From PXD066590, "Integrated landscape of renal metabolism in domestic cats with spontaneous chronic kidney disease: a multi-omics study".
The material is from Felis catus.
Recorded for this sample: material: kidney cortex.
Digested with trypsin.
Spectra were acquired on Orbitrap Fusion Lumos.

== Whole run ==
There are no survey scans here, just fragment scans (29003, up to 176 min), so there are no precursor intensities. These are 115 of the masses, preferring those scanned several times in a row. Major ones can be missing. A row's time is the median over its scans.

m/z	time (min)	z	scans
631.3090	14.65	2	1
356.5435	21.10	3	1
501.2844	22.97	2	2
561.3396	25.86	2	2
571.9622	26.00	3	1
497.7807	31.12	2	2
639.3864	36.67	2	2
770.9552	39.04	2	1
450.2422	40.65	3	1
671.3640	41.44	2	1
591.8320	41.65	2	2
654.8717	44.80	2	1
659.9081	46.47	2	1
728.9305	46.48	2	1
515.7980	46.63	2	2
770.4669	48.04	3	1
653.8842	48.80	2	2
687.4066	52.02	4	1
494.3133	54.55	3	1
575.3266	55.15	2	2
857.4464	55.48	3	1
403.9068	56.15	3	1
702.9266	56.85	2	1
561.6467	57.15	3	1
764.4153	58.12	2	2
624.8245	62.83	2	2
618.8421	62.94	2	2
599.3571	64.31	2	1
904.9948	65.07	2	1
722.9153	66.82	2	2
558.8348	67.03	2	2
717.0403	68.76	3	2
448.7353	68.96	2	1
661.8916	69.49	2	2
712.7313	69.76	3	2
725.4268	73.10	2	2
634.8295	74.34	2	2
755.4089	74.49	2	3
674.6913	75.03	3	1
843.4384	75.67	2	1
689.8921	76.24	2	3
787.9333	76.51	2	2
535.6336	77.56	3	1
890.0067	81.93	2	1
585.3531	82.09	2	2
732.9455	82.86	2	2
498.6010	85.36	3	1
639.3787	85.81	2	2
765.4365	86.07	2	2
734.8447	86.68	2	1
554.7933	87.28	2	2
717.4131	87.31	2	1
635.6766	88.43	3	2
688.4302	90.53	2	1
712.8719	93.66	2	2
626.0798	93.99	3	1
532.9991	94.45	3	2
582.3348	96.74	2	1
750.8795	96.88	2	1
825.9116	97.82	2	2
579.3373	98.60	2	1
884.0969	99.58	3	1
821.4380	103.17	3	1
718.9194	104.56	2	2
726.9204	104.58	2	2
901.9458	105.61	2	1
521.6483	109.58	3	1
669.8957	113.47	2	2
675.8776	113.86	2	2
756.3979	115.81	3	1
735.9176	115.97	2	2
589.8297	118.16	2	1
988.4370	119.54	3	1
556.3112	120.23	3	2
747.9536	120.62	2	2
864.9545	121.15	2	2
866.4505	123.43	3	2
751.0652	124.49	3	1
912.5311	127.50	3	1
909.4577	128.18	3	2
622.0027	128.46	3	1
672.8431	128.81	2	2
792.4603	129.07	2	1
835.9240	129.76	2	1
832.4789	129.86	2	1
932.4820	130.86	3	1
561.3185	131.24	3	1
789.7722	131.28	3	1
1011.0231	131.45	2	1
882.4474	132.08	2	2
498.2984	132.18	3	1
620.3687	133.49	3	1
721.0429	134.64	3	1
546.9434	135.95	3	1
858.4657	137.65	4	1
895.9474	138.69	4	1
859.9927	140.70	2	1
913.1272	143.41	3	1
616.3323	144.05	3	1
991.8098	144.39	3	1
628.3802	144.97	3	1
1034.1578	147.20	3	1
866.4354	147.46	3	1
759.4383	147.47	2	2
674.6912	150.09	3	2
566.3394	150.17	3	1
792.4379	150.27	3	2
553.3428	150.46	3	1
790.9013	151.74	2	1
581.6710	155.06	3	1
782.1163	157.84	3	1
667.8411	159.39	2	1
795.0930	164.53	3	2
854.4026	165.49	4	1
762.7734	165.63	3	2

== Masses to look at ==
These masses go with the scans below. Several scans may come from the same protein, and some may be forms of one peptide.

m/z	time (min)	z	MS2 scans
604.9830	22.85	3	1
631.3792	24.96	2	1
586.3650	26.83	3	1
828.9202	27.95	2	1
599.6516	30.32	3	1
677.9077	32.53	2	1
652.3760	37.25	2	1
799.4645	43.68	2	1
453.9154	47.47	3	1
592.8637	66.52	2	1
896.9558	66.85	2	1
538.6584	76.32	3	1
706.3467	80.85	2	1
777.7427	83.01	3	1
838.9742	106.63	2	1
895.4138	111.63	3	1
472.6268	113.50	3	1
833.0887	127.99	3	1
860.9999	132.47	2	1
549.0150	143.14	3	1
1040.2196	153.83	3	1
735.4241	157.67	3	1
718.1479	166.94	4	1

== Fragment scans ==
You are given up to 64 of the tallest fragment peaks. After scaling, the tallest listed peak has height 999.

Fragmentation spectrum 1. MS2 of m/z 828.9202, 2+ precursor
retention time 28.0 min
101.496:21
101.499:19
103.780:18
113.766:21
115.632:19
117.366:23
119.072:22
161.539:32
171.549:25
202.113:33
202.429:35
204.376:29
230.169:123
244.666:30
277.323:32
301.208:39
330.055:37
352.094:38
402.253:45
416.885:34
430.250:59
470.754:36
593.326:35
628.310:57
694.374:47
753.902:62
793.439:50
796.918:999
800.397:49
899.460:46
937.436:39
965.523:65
Leading candidate: (tmt)-AEM(ox)DTAVASC(cam)K(tmt)
Posterior probability: 0.90
Other possibilities: -
Marked peaks: 230.169 = intact tag, 301.208 = b1, 402.253 = a2, 430.250 = b2, 628.310 = b4-CH4SO, 694.374 = y4, 793.439 = y5, 796.918 = parent-CH4SO++, 800.397 = b6-CH4SO, 899.460 = b7-CH4SO, 965.523 = y7

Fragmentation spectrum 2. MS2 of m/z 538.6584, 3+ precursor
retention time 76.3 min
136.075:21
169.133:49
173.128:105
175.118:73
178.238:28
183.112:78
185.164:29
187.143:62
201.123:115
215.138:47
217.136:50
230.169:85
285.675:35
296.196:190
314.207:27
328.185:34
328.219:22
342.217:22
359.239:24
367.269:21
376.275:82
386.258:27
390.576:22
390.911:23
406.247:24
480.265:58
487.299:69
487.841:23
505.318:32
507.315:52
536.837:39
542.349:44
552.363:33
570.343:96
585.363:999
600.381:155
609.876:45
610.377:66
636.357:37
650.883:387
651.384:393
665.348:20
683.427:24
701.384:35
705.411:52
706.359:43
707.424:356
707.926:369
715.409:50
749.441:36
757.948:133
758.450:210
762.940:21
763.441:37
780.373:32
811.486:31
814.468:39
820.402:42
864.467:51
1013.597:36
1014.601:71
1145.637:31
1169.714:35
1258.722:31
Leading candidate: VTIMPK(tmt)DIQLAR
Posterior probability: 0.65
Other possibilities: VTIMPK(tmt)DLQLAR, probability 0.35
Marked peaks for the first candidate: 173.128 = a2, 175.118 = y1, 183.112 = b2-H2O, 187.143 = int. TI-CO, 201.123 = b2, 215.138 = int. TI, 230.169 = intact tag, 296.196 = b3-H2O, 314.207 = b3, 342.217 = y3-NH3, 359.239 = y3, 487.299 = y4, 536.837 = y7++, 570.343 = int. PK(tmt)D, 585.363 = y8++, 600.381 = y5, 650.883 = y9++, 651.384 = y9++ isotope, 683.427 = int. PK(tmt)DI, 701.384 = int. MPK(tmt)D, 707.424 = y10++, 707.926 = y10++ isotope, 715.409 = y6, 749.441 = y11-NH3++, 757.948 = y11++, 758.450 = y11++ isotope, 811.486 = int. PK(tmt)DIQ, 1169.714 = y8

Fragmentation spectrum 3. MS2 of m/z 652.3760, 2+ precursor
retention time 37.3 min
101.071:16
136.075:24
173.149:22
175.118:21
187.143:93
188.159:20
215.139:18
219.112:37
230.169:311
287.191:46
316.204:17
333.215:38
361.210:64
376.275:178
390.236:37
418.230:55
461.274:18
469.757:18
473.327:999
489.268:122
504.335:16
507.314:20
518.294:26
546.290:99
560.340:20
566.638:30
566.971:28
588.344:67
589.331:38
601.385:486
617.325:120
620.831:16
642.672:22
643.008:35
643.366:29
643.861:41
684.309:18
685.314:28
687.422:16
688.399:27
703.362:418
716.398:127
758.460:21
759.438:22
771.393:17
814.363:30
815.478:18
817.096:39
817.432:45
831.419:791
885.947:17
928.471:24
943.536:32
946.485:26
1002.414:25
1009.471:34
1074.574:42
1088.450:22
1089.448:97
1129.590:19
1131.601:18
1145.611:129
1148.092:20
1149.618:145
Leading candidate: (tmt)-GMQAVDPK(tmt)
Posterior probability: 0.99
Other possibilities: -
Marked peaks: 101.071 = Q immonium, 230.169 = intact tag, 287.191 = b1, 376.275 = y1, 390.236 = a2, 418.230 = b2, 473.327 = y2, 518.294 = a3, 546.290 = b3, 589.331 = a4, 617.325 = b4, 643.366 = parent-H2O++, 643.861 = parent-NH3++, 687.422 = y4, 688.399 = a5, 716.398 = b5, 758.460 = y5, 831.419 = b6, 928.471 = b7

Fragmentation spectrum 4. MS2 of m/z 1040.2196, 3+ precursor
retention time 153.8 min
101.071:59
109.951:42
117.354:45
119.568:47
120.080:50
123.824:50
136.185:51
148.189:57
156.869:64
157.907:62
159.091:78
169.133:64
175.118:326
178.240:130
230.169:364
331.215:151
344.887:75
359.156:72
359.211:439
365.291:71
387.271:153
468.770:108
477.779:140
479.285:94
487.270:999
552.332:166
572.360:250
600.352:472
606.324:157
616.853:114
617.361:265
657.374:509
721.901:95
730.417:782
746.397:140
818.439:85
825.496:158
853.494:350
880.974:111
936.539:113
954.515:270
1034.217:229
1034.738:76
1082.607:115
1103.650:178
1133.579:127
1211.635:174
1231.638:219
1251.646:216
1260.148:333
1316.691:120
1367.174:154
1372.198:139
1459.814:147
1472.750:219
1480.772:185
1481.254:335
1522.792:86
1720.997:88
Leading candidate: (tmt)-EQIGPVTQEFWDNLEK(tmt)ETEVLR
Posterior probability: 0.99
Other possibilities: -
Marked peaks: 101.071 = Q immonium, 120.080 = F immonium, 159.091 = W immonium, 175.118 = y1, 230.169 = intact tag, 331.215 = a1, 359.156 = int. TQE, 359.211 = b1, 387.271 = y3, 487.270 = b2, 552.332 = y7++, 572.360 = a3, 600.352 = b3, 616.853 = y8++, 617.361 = y5, 657.374 = b4, 721.901 = y10-NH3++, 730.417 = y10++, 746.397 = y6, 825.496 = a6, 853.494 = b6, 880.974 = y12++, 936.539 = b7-H2O, 1034.217 = parent-H2O+++, 1082.607 = b8, 1103.650 = y7, 1133.579 = y16++, 1211.635 = b9, 1231.638 = y18++, 1251.646 = b17++, 1260.148 = y19++, 1316.691 = y20++, 1372.198 = y21-NH3++, 1459.814 = y10

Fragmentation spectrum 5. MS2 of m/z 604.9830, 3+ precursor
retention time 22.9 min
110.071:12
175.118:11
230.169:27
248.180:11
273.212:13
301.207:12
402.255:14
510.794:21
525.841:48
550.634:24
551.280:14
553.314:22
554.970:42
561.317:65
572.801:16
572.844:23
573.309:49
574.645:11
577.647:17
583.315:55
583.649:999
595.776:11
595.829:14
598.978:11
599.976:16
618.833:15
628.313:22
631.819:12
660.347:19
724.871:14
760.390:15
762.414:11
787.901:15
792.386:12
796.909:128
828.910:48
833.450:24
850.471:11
Leading candidate: (tmt)-AEM(ox)DTAVASC(cam)K(tmt)R
Posterior probability: 0.90
Other possibilities: -
Marked peaks: 175.118 = y1, 230.169 = intact tag, 273.212 = a1, 301.207 = b1, 402.255 = a2, 510.794 = y7++, 561.317 = y8++, 583.649 = parent-CH4SO+++, 598.978 = parent-H2O+++, 618.833 = y9++, 628.313 = b4-CH4SO, 762.414 = y4-NH3, 833.450 = y5-NH3, 850.471 = y5

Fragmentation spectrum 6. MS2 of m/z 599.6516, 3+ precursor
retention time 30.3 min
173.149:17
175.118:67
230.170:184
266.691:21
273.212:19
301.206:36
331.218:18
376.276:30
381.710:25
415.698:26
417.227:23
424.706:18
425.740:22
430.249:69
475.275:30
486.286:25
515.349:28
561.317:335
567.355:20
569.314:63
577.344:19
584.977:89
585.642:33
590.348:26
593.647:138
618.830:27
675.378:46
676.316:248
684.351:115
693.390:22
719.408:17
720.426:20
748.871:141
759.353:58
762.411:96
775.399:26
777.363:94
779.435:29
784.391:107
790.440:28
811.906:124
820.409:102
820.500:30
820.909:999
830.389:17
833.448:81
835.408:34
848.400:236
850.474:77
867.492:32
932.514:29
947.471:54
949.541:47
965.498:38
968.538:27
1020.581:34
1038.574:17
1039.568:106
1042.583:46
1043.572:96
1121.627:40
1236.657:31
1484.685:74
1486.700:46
Against scan 5, this peptide measures about 15.99 Da lighter. Recurring here: that scan's b1, y1, y5, y8++ and y9++.
Leading candidate: (tmt)-AEMDTAVASC(cam)K(tmt)R
Posterior probability: 0.99
Other possibilities: -
Marked peaks: 175.118 = y1, 230.170 = intact tag, 266.691 = y2++, 273.212 = a1, 301.206 = b1, 381.710 = y4-NH3++, 417.227 = y5-NH3++, 425.740 = y5++, 430.249 = b2, 475.275 = y6++, 515.349 = y2-NH3, 561.317 = y8++, 593.647 = parent-H2O+++, 618.830 = y9++, 675.378 = y3-NH3, 676.316 = b4, 684.351 = y10++, 748.871 = y11++, 759.353 = b5-H2O, 762.411 = y4-NH3, 777.363 = b5, 779.435 = y4, 820.409 = a6, 830.389 = b6-H2O, 833.448 = y5-NH3, 848.400 = b6, 850.474 = y5, 932.514 = y6-NH3, 947.471 = b7, 949.541 = y6, 1020.581 = y7, 1121.627 = y8, 1236.657 = y9

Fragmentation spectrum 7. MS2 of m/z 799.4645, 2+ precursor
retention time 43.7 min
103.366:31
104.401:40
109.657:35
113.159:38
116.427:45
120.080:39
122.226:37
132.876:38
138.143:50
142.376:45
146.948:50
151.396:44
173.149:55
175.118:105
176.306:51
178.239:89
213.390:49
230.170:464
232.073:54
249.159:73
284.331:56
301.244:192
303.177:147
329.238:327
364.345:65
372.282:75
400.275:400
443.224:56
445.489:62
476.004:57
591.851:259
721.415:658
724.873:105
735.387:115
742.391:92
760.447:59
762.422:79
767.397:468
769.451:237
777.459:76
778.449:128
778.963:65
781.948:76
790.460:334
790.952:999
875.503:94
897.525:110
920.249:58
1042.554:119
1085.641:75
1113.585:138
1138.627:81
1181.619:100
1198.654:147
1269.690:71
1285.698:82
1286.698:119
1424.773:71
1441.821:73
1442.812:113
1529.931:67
Leading candidate: (tmt)-VAPLGTELREGAR
Posterior probability: 0.90
Other possibilities: -
Marked peaks: 175.118 = y1, 230.170 = intact tag, 301.244 = a1, 303.177 = y3, 329.238 = b1, 372.282 = a2, 400.275 = b2, 790.460 = parent-H2O++, 790.952 = parent-NH3++, 897.525 = b7, 1181.619 = y11-NH3, 1198.654 = y11, 1269.690 = y12

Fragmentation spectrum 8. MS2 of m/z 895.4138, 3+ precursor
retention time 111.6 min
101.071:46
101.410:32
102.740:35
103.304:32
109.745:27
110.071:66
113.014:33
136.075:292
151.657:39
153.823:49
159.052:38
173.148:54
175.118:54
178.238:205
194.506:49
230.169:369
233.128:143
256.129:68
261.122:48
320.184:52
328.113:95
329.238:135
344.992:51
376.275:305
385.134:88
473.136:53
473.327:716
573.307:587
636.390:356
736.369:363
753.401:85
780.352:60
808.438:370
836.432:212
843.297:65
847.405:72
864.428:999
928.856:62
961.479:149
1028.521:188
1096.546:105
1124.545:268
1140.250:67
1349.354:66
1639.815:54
Leading candidate: unidentified
A peptide near this m/z would explain some peaks: (tmt)-VEDYQPYPDDGM(ox)GYGDYPK(tmt) [z=3] - 376.275 = y1, 473.327 = y2, 573.307 = b3, 636.390 = y3, 736.369 = b4, 808.438 = y5, 864.428 = b5, 961.479 = b6, 1028.521 = y7, 1124.545 = b7

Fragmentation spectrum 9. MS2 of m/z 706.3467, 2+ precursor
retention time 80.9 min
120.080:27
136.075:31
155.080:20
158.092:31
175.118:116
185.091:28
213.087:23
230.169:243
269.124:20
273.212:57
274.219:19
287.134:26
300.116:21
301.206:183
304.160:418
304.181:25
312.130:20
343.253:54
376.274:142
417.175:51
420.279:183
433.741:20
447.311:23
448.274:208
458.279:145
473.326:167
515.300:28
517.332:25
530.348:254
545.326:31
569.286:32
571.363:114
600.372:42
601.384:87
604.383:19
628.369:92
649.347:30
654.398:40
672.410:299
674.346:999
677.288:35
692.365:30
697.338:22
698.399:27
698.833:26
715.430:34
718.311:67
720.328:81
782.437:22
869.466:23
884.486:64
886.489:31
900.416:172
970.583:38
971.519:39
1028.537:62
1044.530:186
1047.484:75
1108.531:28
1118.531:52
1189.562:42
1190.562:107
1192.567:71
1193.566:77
Leading candidate: (tmt)-AFPM(ox)PGFDER
Posterior probability: 0.99
Other possibilities: -
Marked peaks: 120.080 = F immonium, 155.080 = int. PG, 158.092 = y1-NH3, 175.118 = y1, 230.169 = intact tag, 273.212 = a1, 287.134 = y2-NH3, 301.206 = b1, 304.160 = y2, 417.175 = int. PGFD, 420.279 = a2, 448.274 = b2, 517.332 = a3, 545.326 = b3, 674.346 = b4-H2O, 692.365 = b4, 697.338 = parent-H2O++, 720.328 = y6, 782.437 = b6-CH4SO, 900.416 = y8-CH4SO, 1044.530 = b8-CH4SO, 1047.484 = y9-CH4SO, 1108.531 = b8

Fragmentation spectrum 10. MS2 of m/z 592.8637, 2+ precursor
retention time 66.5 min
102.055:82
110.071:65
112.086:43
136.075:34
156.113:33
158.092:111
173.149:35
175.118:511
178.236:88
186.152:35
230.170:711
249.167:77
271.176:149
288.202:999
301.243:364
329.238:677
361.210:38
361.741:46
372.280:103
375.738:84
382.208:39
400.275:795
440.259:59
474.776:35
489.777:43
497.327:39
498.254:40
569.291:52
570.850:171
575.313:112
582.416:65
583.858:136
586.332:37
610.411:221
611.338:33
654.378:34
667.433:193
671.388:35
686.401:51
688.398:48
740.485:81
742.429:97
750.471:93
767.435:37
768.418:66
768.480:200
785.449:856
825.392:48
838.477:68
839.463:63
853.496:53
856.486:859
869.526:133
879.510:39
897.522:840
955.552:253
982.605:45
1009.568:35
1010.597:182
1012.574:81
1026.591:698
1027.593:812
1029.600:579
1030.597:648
Compared with scan 7, the neutral mass is about 413.20 Da lighter. Recurring here: scan 7's b1, b2, b7 and y1. Moved by the same mass: scan 7's y11 to 785.449 (y7 here), y12 to 856.486 (y8 here).
Leading candidate: (tmt)-VAPLGTELR
Posterior probability: 0.99
Other possibilities: -
Marked peaks: 102.055 = E immonium, 112.086 = R-NH3 immonium, 158.092 = y1-NH3, 175.118 = y1, 230.170 = intact tag, 271.176 = y2-NH3, 288.202 = y2, 301.243 = a1, 329.238 = b1, 372.280 = a2, 400.275 = b2, 497.327 = b3, 498.254 = int. PLGTE, 575.313 = y5, 582.416 = a4, 583.858 = parent-H2O++, 610.411 = b4, 611.338 = int. PLGTEL, 667.433 = b5, 688.398 = y6, 740.485 = a6, 750.471 = b6-H2O, 767.435 = y7-H2O, 768.418 = y7-NH3, 768.480 = b6, 785.449 = y7, 838.477 = y8-H2O, 839.463 = y8-NH3, 856.486 = y8, 869.526 = a7, 879.510 = b7-H2O, 897.522 = b7, 982.605 = a8, 1010.597 = b8

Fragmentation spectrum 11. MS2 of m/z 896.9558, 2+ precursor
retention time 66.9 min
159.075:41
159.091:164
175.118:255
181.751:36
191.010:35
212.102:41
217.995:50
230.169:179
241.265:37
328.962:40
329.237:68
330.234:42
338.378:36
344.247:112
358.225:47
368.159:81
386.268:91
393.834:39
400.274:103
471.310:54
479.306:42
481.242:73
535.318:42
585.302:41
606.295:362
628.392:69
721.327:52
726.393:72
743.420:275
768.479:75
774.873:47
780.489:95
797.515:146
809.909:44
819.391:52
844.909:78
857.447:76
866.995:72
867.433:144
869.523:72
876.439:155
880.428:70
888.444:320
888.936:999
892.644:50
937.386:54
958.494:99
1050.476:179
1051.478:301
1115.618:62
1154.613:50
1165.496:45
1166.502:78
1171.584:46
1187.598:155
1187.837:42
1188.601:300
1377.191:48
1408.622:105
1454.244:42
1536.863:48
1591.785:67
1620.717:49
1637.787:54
Leading candidate: (tmt)-RLEDISEDSSWAR
Posterior probability: 0.99
Other possibilities: -
Marked peaks: 159.091 = W immonium, 175.118 = y1, 230.169 = intact tag, 386.268 = b1, 585.302 = b8-H2O++, 606.295 = y5, 628.392 = b3, 721.327 = y6, 726.393 = b4-NH3, 743.420 = b4, 888.444 = parent-NH3++, 937.386 = y8, 1050.476 = y9, 1165.496 = y10, 1187.598 = b8

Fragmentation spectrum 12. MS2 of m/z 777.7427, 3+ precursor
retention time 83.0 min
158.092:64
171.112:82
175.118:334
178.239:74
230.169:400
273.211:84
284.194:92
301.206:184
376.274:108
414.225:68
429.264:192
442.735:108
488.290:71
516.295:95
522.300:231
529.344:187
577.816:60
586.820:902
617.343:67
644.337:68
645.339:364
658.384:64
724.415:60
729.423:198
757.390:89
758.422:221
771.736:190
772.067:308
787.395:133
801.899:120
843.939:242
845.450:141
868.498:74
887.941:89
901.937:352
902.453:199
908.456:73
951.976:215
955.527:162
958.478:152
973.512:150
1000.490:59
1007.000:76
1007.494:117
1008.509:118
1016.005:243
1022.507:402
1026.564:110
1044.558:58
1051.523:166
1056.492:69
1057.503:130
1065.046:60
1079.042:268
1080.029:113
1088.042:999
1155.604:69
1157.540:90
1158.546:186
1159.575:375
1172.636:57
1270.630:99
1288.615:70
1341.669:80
Leading candidate: (tmt)-AQSELSGAADEASRAEIQIR
Posterior probability: 0.99
Other possibilities: -
Marked peaks: 158.092 = y1-NH3, 175.118 = y1, 230.169 = intact tag, 273.211 = a1, 301.206 = b1, 429.264 = b2, 516.295 = b3, 522.300 = y9++, 529.344 = y4, 577.816 = y10-H2O++, 586.820 = y10++, 617.343 = a4, 644.337 = y11++, 645.339 = b4, 658.384 = y5, 729.423 = y6, 758.422 = b5, 771.736 = parent-H2O+++, 772.067 = parent-NH3+++, 787.395 = y15++, 801.899 = b14++, 843.939 = y16++, 845.450 = b6, 868.498 = y7-NH3, 901.937 = b16++, 908.456 = y17++, 951.976 = y18++, 955.527 = y8-NH3, 958.478 = b17++, 973.512 = b8, 1007.000 = y19-H2O++, 1007.494 = y19-NH3++, 1016.005 = y19++, 1022.507 = b18++, 1026.564 = y9-NH3, 1044.558 = b9, 1079.042 = b19++, 1155.604 = y10-NH3, 1159.575 = b10, 1172.636 = y10, 1288.615 = b11

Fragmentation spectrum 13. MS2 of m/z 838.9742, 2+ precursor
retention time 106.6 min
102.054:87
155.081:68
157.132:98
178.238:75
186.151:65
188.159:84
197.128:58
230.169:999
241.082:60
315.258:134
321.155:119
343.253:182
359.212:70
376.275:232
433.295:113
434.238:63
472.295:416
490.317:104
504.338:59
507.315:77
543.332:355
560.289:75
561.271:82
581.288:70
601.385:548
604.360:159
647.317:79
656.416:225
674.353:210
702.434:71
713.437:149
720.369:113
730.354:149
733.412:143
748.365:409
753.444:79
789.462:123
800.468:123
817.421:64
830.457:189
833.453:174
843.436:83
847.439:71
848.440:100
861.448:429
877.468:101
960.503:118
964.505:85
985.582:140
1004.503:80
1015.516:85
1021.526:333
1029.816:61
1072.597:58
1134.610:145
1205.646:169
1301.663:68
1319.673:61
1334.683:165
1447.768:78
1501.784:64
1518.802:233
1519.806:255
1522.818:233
Leading candidate: (tmt)-LEALGSC(cam)LNNK(tmt)
Posterior probability: 0.99
Other possibilities: -
Marked peaks: 102.054 = E immonium, 230.169 = intact tag, 315.258 = a1, 343.253 = b1, 376.275 = y1, 472.295 = b2, 490.317 = y2, 543.332 = b3, 604.360 = y3, 656.416 = b4, 713.437 = b5, 800.468 = b6, 830.457 = parent-NH3++, 877.468 = y5, 960.503 = b7, 964.505 = y6, 1004.503 = y7-NH3, 1021.526 = y7, 1134.610 = y8, 1205.646 = y9, 1301.663 = b10, 1334.683 = y10

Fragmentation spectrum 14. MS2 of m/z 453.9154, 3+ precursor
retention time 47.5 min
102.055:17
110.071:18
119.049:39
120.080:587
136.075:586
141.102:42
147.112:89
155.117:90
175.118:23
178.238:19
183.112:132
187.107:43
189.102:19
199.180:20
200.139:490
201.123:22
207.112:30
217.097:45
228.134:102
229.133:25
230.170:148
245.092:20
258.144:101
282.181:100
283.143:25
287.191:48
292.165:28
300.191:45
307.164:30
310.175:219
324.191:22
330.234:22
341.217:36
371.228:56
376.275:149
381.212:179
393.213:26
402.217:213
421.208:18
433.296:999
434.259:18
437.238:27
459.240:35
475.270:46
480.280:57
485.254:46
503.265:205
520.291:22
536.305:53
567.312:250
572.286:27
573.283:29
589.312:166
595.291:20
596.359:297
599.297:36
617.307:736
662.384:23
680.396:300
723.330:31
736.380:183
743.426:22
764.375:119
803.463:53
Leading candidate: (tmt)-GDTNFYGK(tmt)
Posterior probability: 0.99
Other possibilities: -
Marked peaks: 120.080 = F immonium, 136.075 = Y immonium, 230.170 = intact tag, 287.191 = b1, 376.275 = y1, 402.217 = b2, 433.296 = y2, 475.270 = a3, 485.254 = b3-H2O, 503.265 = b3, 589.312 = a4, 596.359 = y3, 599.297 = b4-H2O, 617.307 = b4, 736.380 = a5, 743.426 = y4, 764.375 = b5

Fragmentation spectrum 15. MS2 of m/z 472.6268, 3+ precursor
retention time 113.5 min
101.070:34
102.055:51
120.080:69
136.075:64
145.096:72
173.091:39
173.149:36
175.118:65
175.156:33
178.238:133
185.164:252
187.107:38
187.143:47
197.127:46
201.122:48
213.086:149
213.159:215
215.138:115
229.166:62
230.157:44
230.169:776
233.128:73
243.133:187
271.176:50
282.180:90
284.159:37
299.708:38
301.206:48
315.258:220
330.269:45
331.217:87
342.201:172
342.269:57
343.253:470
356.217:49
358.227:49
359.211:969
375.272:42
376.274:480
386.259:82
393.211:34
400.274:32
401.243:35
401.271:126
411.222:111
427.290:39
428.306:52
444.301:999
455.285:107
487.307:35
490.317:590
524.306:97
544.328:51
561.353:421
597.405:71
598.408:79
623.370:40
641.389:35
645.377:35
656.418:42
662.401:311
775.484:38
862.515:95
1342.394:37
Leading candidate: VLELVSITANK(tmt)
Posterior probability: 0.99
Other possibilities: -
Marked peaks: 102.055 = E immonium, 185.164 = a2, 213.159 = b2, 230.169 = intact tag, 342.201 = b3, 356.217 = int. LEL, 376.274 = y1, 427.290 = a4, 455.285 = b4, 490.317 = y2, 544.328 = y3-NH3, 561.353 = y3, 623.370 = b6-H2O, 641.389 = b6, 645.377 = y4-NH3, 662.401 = y4, 775.484 = y5, 862.515 = y6

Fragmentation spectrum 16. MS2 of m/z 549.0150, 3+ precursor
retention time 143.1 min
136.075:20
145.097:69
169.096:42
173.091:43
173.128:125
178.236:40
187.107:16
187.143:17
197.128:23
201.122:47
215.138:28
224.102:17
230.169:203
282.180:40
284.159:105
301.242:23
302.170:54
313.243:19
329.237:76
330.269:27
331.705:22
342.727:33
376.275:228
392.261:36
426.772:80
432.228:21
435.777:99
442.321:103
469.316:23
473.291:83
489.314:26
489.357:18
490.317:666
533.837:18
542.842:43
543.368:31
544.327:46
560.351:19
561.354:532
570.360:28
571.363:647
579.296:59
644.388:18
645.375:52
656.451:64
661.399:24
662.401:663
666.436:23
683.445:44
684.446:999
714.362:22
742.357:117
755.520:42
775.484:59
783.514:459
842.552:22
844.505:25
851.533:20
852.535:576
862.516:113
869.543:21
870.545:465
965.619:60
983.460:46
Relative to scan 15, this peptide measures about 229.16 Da heavier. Recurring here: that scan's y1, y2, y3, y4, y5 and y6. Moved by the same mass: scan 15's b2 to 442.321, b3 to 571.363, b4 to 684.446, b6 to 870.545.
Leading candidate: (tmt)-VLELVSITANK(tmt)
Posterior probability: 0.99
Other possibilities: -
Marked peaks: 145.097 = int. TA-CO, 169.096 = int. VS-H2O, 173.091 = int. TA, 173.128 = int. SI-CO, 187.107 = int. VS, 187.143 = int. IT-CO, 197.128 = int. IT-H2O, 201.122 = int. SI, 215.138 = int. IT, 230.169 = intact tag, 284.159 = int. SIT-H2O, 301.242 = a1, 302.170 = int. SIT, 329.237 = b1, 331.705 = y4++, 376.275 = y1, 442.321 = b2, 473.291 = y2-NH3, 490.317 = y2, 543.368 = a3, 544.327 = y3-NH3, 561.354 = y3, 571.363 = b3, 644.388 = y4-H2O, 645.375 = y4-NH3, 656.451 = a4, 662.401 = y4, 666.436 = b4-H2O, 684.446 = b4, 755.520 = a5, 775.484 = y5, 783.514 = b5, 842.552 = a6, 844.505 = y6-H2O, 852.535 = b6-H2O, 862.516 = y6, 870.545 = b6, 965.619 = b7-H2O

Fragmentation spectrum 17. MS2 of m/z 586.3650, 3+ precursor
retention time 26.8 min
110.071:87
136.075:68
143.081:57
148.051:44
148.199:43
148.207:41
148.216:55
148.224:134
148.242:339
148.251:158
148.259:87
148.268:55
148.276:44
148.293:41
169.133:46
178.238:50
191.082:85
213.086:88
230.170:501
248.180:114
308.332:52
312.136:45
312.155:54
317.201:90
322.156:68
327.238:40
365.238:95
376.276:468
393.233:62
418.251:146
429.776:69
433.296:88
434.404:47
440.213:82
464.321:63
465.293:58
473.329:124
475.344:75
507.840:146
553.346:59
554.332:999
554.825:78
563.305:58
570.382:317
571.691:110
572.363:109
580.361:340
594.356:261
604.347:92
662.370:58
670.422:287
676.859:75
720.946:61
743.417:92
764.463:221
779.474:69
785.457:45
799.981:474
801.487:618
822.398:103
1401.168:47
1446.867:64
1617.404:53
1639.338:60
Leading candidate: (tmt)-STPVESK(tmt)PPK(tmt)
Posterior probability: 0.99
Other possibilities: -
Marked peaks: 230.170 = intact tag, 317.201 = b1, 376.276 = y1, 418.251 = b2, 464.321 = y4++, 473.329 = y2, 507.840 = y5++, 570.382 = y3, 572.363 = y6++, 580.361 = parent-H2O+++, 594.356 = b7++, 670.422 = y8++, 720.946 = y9++, 743.417 = b5

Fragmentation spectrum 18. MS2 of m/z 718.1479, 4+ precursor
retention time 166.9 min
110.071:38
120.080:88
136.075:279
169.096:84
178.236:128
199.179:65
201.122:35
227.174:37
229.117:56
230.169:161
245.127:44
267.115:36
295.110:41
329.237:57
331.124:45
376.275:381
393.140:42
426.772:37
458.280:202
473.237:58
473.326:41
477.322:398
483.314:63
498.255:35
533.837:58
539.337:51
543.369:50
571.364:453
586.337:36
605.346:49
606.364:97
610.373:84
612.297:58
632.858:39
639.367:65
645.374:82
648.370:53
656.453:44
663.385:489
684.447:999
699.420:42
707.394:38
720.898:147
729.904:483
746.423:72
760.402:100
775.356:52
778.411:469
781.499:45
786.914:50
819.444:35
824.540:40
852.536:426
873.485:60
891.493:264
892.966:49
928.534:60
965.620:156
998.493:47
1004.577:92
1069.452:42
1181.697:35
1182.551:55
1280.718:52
Leading candidate: (tmt)-VELLPALTDNYMYLIIDGETK(tmt)
Posterior probability: 0.99
Other possibilities: -
Marked peaks: 136.075 = Y immonium, 169.096 = int. PA, 199.179 = int. LL-CO, 201.122 = int. ID-CO, 227.174 = int. LL, 229.117 = int. ID, 230.169 = intact tag, 267.115 = int. YM-CO, 295.110 = int. YM, 329.237 = b1, 331.124 = int. TDN, 376.275 = y1, 393.140 = int. DNY, 458.280 = b2, 477.322 = y2, 498.255 = int. PALTD, 543.369 = a3, 571.364 = b3, 606.364 = y3, 612.297 = int. PALTDN, 645.374 = y4-H2O, 656.453 = a4, 663.385 = y4, 684.447 = b4, 760.402 = y5-H2O, 778.411 = y5, 781.499 = b5, 824.540 = a6, 852.536 = b6, 873.485 = y6-H2O, 891.493 = y6, 965.620 = b7, 1004.577 = y7, 1181.697 = b9, 1280.718 = y9

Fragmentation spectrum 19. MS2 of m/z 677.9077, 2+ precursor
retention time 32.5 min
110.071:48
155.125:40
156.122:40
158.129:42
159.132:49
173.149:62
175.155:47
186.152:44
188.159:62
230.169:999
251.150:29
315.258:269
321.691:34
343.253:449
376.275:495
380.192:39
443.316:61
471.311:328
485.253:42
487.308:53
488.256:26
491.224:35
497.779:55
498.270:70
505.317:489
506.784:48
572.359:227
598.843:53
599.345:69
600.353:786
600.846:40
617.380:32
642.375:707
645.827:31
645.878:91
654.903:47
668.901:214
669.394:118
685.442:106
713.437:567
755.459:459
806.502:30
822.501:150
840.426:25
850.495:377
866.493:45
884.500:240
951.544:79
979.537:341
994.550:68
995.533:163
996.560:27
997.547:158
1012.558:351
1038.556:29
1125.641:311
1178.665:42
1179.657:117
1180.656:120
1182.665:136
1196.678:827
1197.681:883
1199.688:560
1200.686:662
Leading candidate: (tmt)-LQELHEK(tmt)
Posterior probability: 0.99
Other possibilities: -
Marked peaks: 110.071 = H immonium, 230.169 = intact tag, 251.150 = int. LH, 315.258 = a1, 343.253 = b1, 376.275 = y1, 380.192 = int. ELH, 443.316 = a2, 471.311 = b2, 487.308 = y2-H2O, 497.779 = y6-H2O++, 498.270 = y6-NH3++, 505.317 = y2, 506.784 = y6++, 572.359 = a3, 600.353 = b3, 642.375 = y3, 668.901 = parent-H2O++, 669.394 = parent-NH3++, 685.442 = a4, 713.437 = b4, 755.459 = y4, 822.501 = a5, 850.495 = b5, 866.493 = y5-H2O, 884.500 = y5, 951.544 = a6, 979.537 = b6, 994.550 = y6-H2O, 995.533 = y6-NH3, 1012.558 = y6

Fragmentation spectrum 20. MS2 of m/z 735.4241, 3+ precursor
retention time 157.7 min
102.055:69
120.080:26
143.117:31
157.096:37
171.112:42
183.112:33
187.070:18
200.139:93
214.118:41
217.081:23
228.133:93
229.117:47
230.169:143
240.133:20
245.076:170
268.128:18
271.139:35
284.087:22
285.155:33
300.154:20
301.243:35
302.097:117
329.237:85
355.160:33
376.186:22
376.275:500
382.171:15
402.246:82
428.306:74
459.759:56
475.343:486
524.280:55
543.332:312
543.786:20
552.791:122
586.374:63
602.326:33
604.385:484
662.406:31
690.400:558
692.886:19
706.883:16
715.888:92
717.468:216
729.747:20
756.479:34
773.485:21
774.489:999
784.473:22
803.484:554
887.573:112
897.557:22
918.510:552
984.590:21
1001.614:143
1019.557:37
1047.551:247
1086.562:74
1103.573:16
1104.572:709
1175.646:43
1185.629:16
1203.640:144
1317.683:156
Leading candidate: (tmt)-VVDFIDEGVNIGLEVK(tmt)
Posterior probability: 0.99
Other possibilities: -
Marked peaks: 102.055 = E immonium, 120.080 = F immonium, 143.117 = int. IG-CO, 157.096 = int. GV, 171.112 = int. IG, 187.070 = int. EG, 200.139 = int. NI-CO, 214.118 = int. VN, 217.081 = int. DE-CO, 228.133 = int. NI, 229.117 = int. ID, 230.169 = intact tag, 245.076 = int. DE, 271.139 = int. GVN, 284.087 = int. DEG-H2O, 285.155 = int. NIG, 300.154 = int. GLE, 301.243 = a1, 302.097 = int. DEG, 329.237 = b1, 376.186 = int. DFI, 376.275 = y1, 428.306 = b2, 475.343 = y2, 543.332 = b3, 586.374 = y3-H2O, 604.385 = y3, 662.406 = a4, 690.400 = b4, 717.468 = y4, 729.747 = parent-NH3+++, 756.479 = y5-H2O, 774.489 = y5, 803.484 = b5, 887.573 = y6, 918.510 = b6, 984.590 = y7-NH3, 1001.614 = y7, 1019.557 = a7, 1047.551 = b7, 1086.562 = b8-H2O, 1104.572 = b8, 1175.646 = a9, 1185.629 = b9-H2O, 1203.640 = b9, 1317.683 = b10

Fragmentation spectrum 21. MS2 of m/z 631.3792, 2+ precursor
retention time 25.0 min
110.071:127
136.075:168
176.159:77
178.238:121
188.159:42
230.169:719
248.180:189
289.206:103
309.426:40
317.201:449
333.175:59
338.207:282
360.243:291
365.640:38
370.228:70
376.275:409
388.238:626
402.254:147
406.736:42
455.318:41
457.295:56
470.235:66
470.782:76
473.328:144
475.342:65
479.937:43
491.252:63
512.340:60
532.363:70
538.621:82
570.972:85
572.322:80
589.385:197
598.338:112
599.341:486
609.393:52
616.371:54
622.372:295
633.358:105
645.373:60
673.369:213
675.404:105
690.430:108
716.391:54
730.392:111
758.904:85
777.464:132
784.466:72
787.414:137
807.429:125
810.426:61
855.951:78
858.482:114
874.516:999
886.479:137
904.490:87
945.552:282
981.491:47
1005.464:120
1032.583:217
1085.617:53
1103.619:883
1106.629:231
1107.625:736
Leading candidate: (tmt)-SAPSTGGVK(tmt)
Posterior probability: 0.99
Other possibilities: -
Marked peaks: 230.169 = intact tag, 289.206 = a1, 317.201 = b1, 360.243 = a2, 370.228 = b2-H2O, 376.275 = y1, 388.238 = b2, 457.295 = a3, 475.342 = y2, 532.363 = y3, 572.322 = b4, 589.385 = y4, 622.372 = parent-H2O++, 645.373 = a5, 673.369 = b5, 690.430 = y5, 730.392 = b6, 777.464 = y6, 787.414 = b7, 858.482 = a8, 874.516 = y7, 886.479 = b8, 945.552 = y8

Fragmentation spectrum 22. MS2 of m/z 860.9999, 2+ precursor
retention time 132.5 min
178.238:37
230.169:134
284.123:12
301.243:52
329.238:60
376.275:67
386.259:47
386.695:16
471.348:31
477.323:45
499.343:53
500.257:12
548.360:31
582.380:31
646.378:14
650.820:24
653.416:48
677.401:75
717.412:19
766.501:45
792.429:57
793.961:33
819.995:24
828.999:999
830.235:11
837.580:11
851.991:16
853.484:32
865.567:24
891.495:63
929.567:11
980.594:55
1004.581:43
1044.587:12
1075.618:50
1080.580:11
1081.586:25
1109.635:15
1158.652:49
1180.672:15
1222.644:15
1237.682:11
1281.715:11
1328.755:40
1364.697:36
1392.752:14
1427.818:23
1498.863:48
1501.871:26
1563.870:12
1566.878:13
Leading candidate: (tmt)-VGLM(ox)AIVDEATK(tmt)
Posterior probability: 0.99
Other possibilities: -
Marked peaks: 230.169 = intact tag, 301.243 = a1, 329.238 = b1, 376.275 = y1, 386.259 = b2, 471.348 = a3, 477.323 = y2, 499.343 = b3, 548.360 = y3, 582.380 = b4-CH4SO, 646.378 = b4, 653.416 = b5-CH4SO, 677.401 = y4, 717.412 = b5, 766.501 = b6-CH4SO, 792.429 = y5, 828.999 = parent-CH4SO++, 851.991 = parent-H2O++, 865.567 = b7-CH4SO, 891.495 = y6, 929.567 = b7, 980.594 = b8-CH4SO, 1004.581 = y7, 1044.587 = b8, 1075.618 = y8, 1109.635 = b9-CH4SO, 1158.652 = y9-CH4SO, 1180.672 = b10-CH4SO, 1222.644 = y9, 1281.715 = b11-CH4SO, 1328.755 = y11-CH4SO, 1392.752 = y11

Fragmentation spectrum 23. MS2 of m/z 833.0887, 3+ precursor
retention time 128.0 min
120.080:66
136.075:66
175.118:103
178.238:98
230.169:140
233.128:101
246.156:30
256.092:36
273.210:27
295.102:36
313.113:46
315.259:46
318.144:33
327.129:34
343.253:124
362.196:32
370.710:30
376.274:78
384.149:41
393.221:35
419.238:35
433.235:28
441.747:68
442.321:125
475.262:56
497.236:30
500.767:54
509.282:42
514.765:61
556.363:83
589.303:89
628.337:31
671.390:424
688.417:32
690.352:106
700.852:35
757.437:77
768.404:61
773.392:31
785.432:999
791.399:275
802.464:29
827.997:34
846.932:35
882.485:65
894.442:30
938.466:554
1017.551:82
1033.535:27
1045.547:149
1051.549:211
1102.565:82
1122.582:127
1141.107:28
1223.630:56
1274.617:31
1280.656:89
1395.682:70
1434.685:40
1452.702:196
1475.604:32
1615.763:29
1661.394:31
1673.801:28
Leading candidate: (tmt)-IVNDNPYGN(deam)GTAIFTTNGATAR
Posterior probability: 0.99
Other possibilities: -
Marked peaks: 120.080 = F immonium, 136.075 = Y immonium, 175.118 = y1, 230.169 = intact tag, 246.156 = y2, 315.259 = a1, 318.144 = int. PYG, 327.129 = int. DNP, 343.253 = b1, 442.321 = b2, 475.262 = y5, 556.363 = b3, 589.303 = y6, 671.390 = b4, 690.352 = y7, 757.437 = a5, 768.404 = b5-NH3, 773.392 = y8-H2O, 785.432 = b5, 791.399 = y8, 882.485 = b6, 938.466 = y9, 1017.551 = a7, 1033.535 = y10-H2O, 1045.547 = b7, 1051.549 = y10, 1102.565 = b8, 1122.582 = y11, 1223.630 = y12, 1274.617 = b10, 1280.656 = y13, 1395.682 = y14, 1434.685 = y15-H2O, 1452.702 = y15, 1615.763 = y16

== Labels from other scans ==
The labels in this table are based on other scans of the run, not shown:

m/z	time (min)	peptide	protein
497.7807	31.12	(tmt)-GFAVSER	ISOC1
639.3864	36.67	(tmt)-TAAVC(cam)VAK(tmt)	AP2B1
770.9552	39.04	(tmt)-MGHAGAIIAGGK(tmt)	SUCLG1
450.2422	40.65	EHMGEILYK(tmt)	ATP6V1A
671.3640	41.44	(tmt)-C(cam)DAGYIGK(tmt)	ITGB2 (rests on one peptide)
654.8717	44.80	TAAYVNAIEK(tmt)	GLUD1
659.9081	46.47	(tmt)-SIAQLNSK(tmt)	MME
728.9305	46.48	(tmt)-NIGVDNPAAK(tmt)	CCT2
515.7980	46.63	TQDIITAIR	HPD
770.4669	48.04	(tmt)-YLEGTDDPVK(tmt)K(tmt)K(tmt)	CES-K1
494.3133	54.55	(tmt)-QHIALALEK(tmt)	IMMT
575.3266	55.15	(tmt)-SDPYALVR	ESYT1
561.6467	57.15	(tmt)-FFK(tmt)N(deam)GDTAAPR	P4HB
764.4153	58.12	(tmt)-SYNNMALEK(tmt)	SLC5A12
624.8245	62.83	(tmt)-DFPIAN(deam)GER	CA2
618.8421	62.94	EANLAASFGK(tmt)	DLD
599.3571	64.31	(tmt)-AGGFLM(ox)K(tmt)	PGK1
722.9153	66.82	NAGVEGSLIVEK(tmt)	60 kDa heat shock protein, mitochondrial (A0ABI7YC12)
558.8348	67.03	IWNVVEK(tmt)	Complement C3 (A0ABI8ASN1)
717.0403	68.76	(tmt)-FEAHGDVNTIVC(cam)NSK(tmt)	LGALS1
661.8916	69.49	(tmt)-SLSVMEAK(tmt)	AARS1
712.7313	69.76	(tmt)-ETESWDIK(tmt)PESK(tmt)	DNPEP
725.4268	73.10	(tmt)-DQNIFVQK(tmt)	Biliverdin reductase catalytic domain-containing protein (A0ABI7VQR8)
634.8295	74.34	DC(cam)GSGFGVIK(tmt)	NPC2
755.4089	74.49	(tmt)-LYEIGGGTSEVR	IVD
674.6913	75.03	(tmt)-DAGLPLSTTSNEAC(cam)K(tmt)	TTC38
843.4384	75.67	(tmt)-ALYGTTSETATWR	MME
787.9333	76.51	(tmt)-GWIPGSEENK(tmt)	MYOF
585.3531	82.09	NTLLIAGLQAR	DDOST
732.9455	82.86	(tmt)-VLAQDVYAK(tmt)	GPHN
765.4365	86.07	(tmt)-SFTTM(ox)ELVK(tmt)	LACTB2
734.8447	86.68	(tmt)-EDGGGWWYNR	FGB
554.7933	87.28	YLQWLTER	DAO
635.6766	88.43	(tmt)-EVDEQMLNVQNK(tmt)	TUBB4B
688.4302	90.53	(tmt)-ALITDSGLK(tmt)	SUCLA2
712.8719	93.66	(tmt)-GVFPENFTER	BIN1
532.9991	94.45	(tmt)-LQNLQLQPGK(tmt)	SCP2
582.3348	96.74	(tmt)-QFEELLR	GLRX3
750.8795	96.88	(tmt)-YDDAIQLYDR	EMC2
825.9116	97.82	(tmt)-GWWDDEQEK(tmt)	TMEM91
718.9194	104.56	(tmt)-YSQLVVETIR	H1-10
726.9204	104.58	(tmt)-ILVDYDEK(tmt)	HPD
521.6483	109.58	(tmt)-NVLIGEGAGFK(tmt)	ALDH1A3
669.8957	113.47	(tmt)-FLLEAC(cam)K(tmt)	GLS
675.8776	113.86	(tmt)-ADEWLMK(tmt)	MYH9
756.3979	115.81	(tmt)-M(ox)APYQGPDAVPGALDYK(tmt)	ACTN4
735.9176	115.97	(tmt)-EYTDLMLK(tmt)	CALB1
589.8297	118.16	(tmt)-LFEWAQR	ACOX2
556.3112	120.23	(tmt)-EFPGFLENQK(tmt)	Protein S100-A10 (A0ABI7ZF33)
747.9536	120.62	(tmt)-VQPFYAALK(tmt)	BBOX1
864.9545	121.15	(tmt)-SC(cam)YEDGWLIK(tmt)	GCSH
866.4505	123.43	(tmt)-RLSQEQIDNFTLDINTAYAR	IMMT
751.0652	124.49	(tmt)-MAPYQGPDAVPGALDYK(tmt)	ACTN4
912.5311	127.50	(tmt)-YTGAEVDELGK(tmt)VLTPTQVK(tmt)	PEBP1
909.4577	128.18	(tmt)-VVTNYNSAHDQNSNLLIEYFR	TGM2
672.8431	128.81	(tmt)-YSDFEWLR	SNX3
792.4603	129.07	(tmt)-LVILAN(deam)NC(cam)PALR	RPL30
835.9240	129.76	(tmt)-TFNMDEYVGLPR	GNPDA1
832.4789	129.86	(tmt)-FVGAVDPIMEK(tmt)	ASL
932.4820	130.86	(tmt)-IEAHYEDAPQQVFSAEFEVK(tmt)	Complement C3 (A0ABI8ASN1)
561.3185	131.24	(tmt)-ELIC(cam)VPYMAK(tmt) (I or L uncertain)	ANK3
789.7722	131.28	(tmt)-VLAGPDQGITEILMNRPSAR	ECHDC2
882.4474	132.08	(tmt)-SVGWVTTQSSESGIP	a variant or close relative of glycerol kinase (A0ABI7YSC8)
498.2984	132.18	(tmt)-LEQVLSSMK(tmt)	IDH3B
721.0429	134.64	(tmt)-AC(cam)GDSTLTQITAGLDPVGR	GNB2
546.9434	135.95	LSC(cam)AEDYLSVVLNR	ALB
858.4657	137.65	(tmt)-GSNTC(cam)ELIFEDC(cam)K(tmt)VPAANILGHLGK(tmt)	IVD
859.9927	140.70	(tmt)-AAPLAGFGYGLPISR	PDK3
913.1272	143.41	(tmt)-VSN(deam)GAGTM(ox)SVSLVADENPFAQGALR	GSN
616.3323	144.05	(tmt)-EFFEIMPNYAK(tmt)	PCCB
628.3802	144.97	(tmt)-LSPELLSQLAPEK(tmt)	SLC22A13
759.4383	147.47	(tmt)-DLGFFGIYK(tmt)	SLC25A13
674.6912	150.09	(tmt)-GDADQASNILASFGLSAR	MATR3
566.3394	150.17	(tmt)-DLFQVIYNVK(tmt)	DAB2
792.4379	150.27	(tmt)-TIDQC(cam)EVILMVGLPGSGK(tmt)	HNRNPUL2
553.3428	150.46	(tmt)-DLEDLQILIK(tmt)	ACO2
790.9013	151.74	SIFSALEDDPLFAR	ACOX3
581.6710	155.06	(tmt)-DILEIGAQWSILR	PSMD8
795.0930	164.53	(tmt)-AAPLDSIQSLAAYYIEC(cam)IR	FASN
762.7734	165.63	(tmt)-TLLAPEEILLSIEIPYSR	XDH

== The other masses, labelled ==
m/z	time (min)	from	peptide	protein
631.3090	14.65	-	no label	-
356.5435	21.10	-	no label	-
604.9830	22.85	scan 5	(tmt)-AEM(ox)DTAVASC(cam)K(tmt)R	ALDH6A1
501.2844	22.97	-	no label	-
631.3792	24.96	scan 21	(tmt)-SAPSTGGVK(tmt)	a variant or close relative of Core Histone H2A/H2B/H3 domain-containing protein (A0ABI7YTW4)
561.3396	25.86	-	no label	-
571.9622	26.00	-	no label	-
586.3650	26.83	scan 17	(tmt)-STPVESK(tmt)PPK(tmt)	PCLO
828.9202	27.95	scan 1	(tmt)-AEM(ox)DTAVASC(cam)K(tmt)	ALDH6A1
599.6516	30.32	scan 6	(tmt)-AEMDTAVASC(cam)K(tmt)R	ALDH6A1
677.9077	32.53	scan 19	(tmt)-LQELHEK(tmt)	APOA1
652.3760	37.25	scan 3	(tmt)-GMQAVDPK(tmt)	SHMT2
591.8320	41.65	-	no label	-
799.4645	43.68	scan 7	(tmt)-VAPLGTELREGAR	APOA1
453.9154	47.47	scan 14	(tmt)-GDTNFYGK(tmt)	ALDH6A1
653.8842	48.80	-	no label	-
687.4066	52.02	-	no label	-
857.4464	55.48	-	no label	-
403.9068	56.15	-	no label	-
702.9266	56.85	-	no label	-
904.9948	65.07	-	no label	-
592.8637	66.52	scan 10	(tmt)-VAPLGTELR	APOA1
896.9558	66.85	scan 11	(tmt)-RLEDISEDSSWAR	SLC5A2
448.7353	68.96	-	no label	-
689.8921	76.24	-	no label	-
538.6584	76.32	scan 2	VTIMPK(tmt)DIQLAR (I or L uncertain)	Core Histone H2A/H2B/H3 domain-containing protein (A0ABI7YTW4)
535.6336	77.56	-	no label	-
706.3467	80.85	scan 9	(tmt)-AFPM(ox)PGFDER	SHMT2
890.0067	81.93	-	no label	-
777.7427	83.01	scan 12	(tmt)-AQSELSGAADEASRAEIQIR	ATP5F1D
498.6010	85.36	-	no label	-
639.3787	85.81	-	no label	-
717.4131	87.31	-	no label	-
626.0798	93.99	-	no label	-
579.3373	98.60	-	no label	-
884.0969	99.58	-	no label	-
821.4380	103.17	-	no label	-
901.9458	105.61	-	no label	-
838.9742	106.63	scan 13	(tmt)-LEALGSC(cam)LNNK(tmt)	SHMT2
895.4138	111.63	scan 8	no label	-
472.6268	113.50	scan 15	VLELVSITANK(tmt)	SHMT2
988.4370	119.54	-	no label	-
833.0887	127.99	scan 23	(tmt)-IVNDNPYGN(deam)GTAIFTTNGATAR	ALDH6A1
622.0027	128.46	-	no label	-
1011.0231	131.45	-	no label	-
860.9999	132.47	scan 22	(tmt)-VGLM(ox)AIVDEATK(tmt)	APOA1
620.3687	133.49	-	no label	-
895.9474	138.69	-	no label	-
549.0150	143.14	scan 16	(tmt)-VLELVSITANK(tmt)	SHMT2
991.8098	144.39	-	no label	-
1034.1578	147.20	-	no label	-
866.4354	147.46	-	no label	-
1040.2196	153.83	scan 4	(tmt)-EQIGPVTQEFWDNLEK(tmt)ETEVLR	APOA1
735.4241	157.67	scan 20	(tmt)-VVDFIDEGVNIGLEVK(tmt)	SHMT2
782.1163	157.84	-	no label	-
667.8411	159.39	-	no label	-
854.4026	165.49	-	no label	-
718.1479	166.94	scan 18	(tmt)-VELLPALTDNYMYLIIDGETK(tmt)	IGFALS

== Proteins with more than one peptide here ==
- Scans 1, 5, 6, 14 and 23: 4 peptides of methylmalonate-semialdehyde dehydrogenase (CoA acylating) (ALDH6A1, A0ABI8AAA9). These scans cover residues 112-123, 472-493 and 528-535 of its 570 residues.
- Scans 2 and 21: 2 peptides of Core Histone H2A/H2B/H3 domain-containing protein (A0ABI7YTW4) or of its close relatives.
- Scans 3, 9, 13, 15, 16 and 20: 5 peptides of Serine hydroxymethyltransferase (SHMT2, A0ABI7YGU1). These scans cover residues 413-423, 623-630, 727-737, 772-787 and 823-832 of its 832 residues.
- Scans 4, 7, 10, 19 and 22: 5 peptides of Apolipoprotein A-I (APOA1, A0ABI7YH13). These scans cover residues 135-156, 192-204, 207-213 and 300-311 of its 316 residues.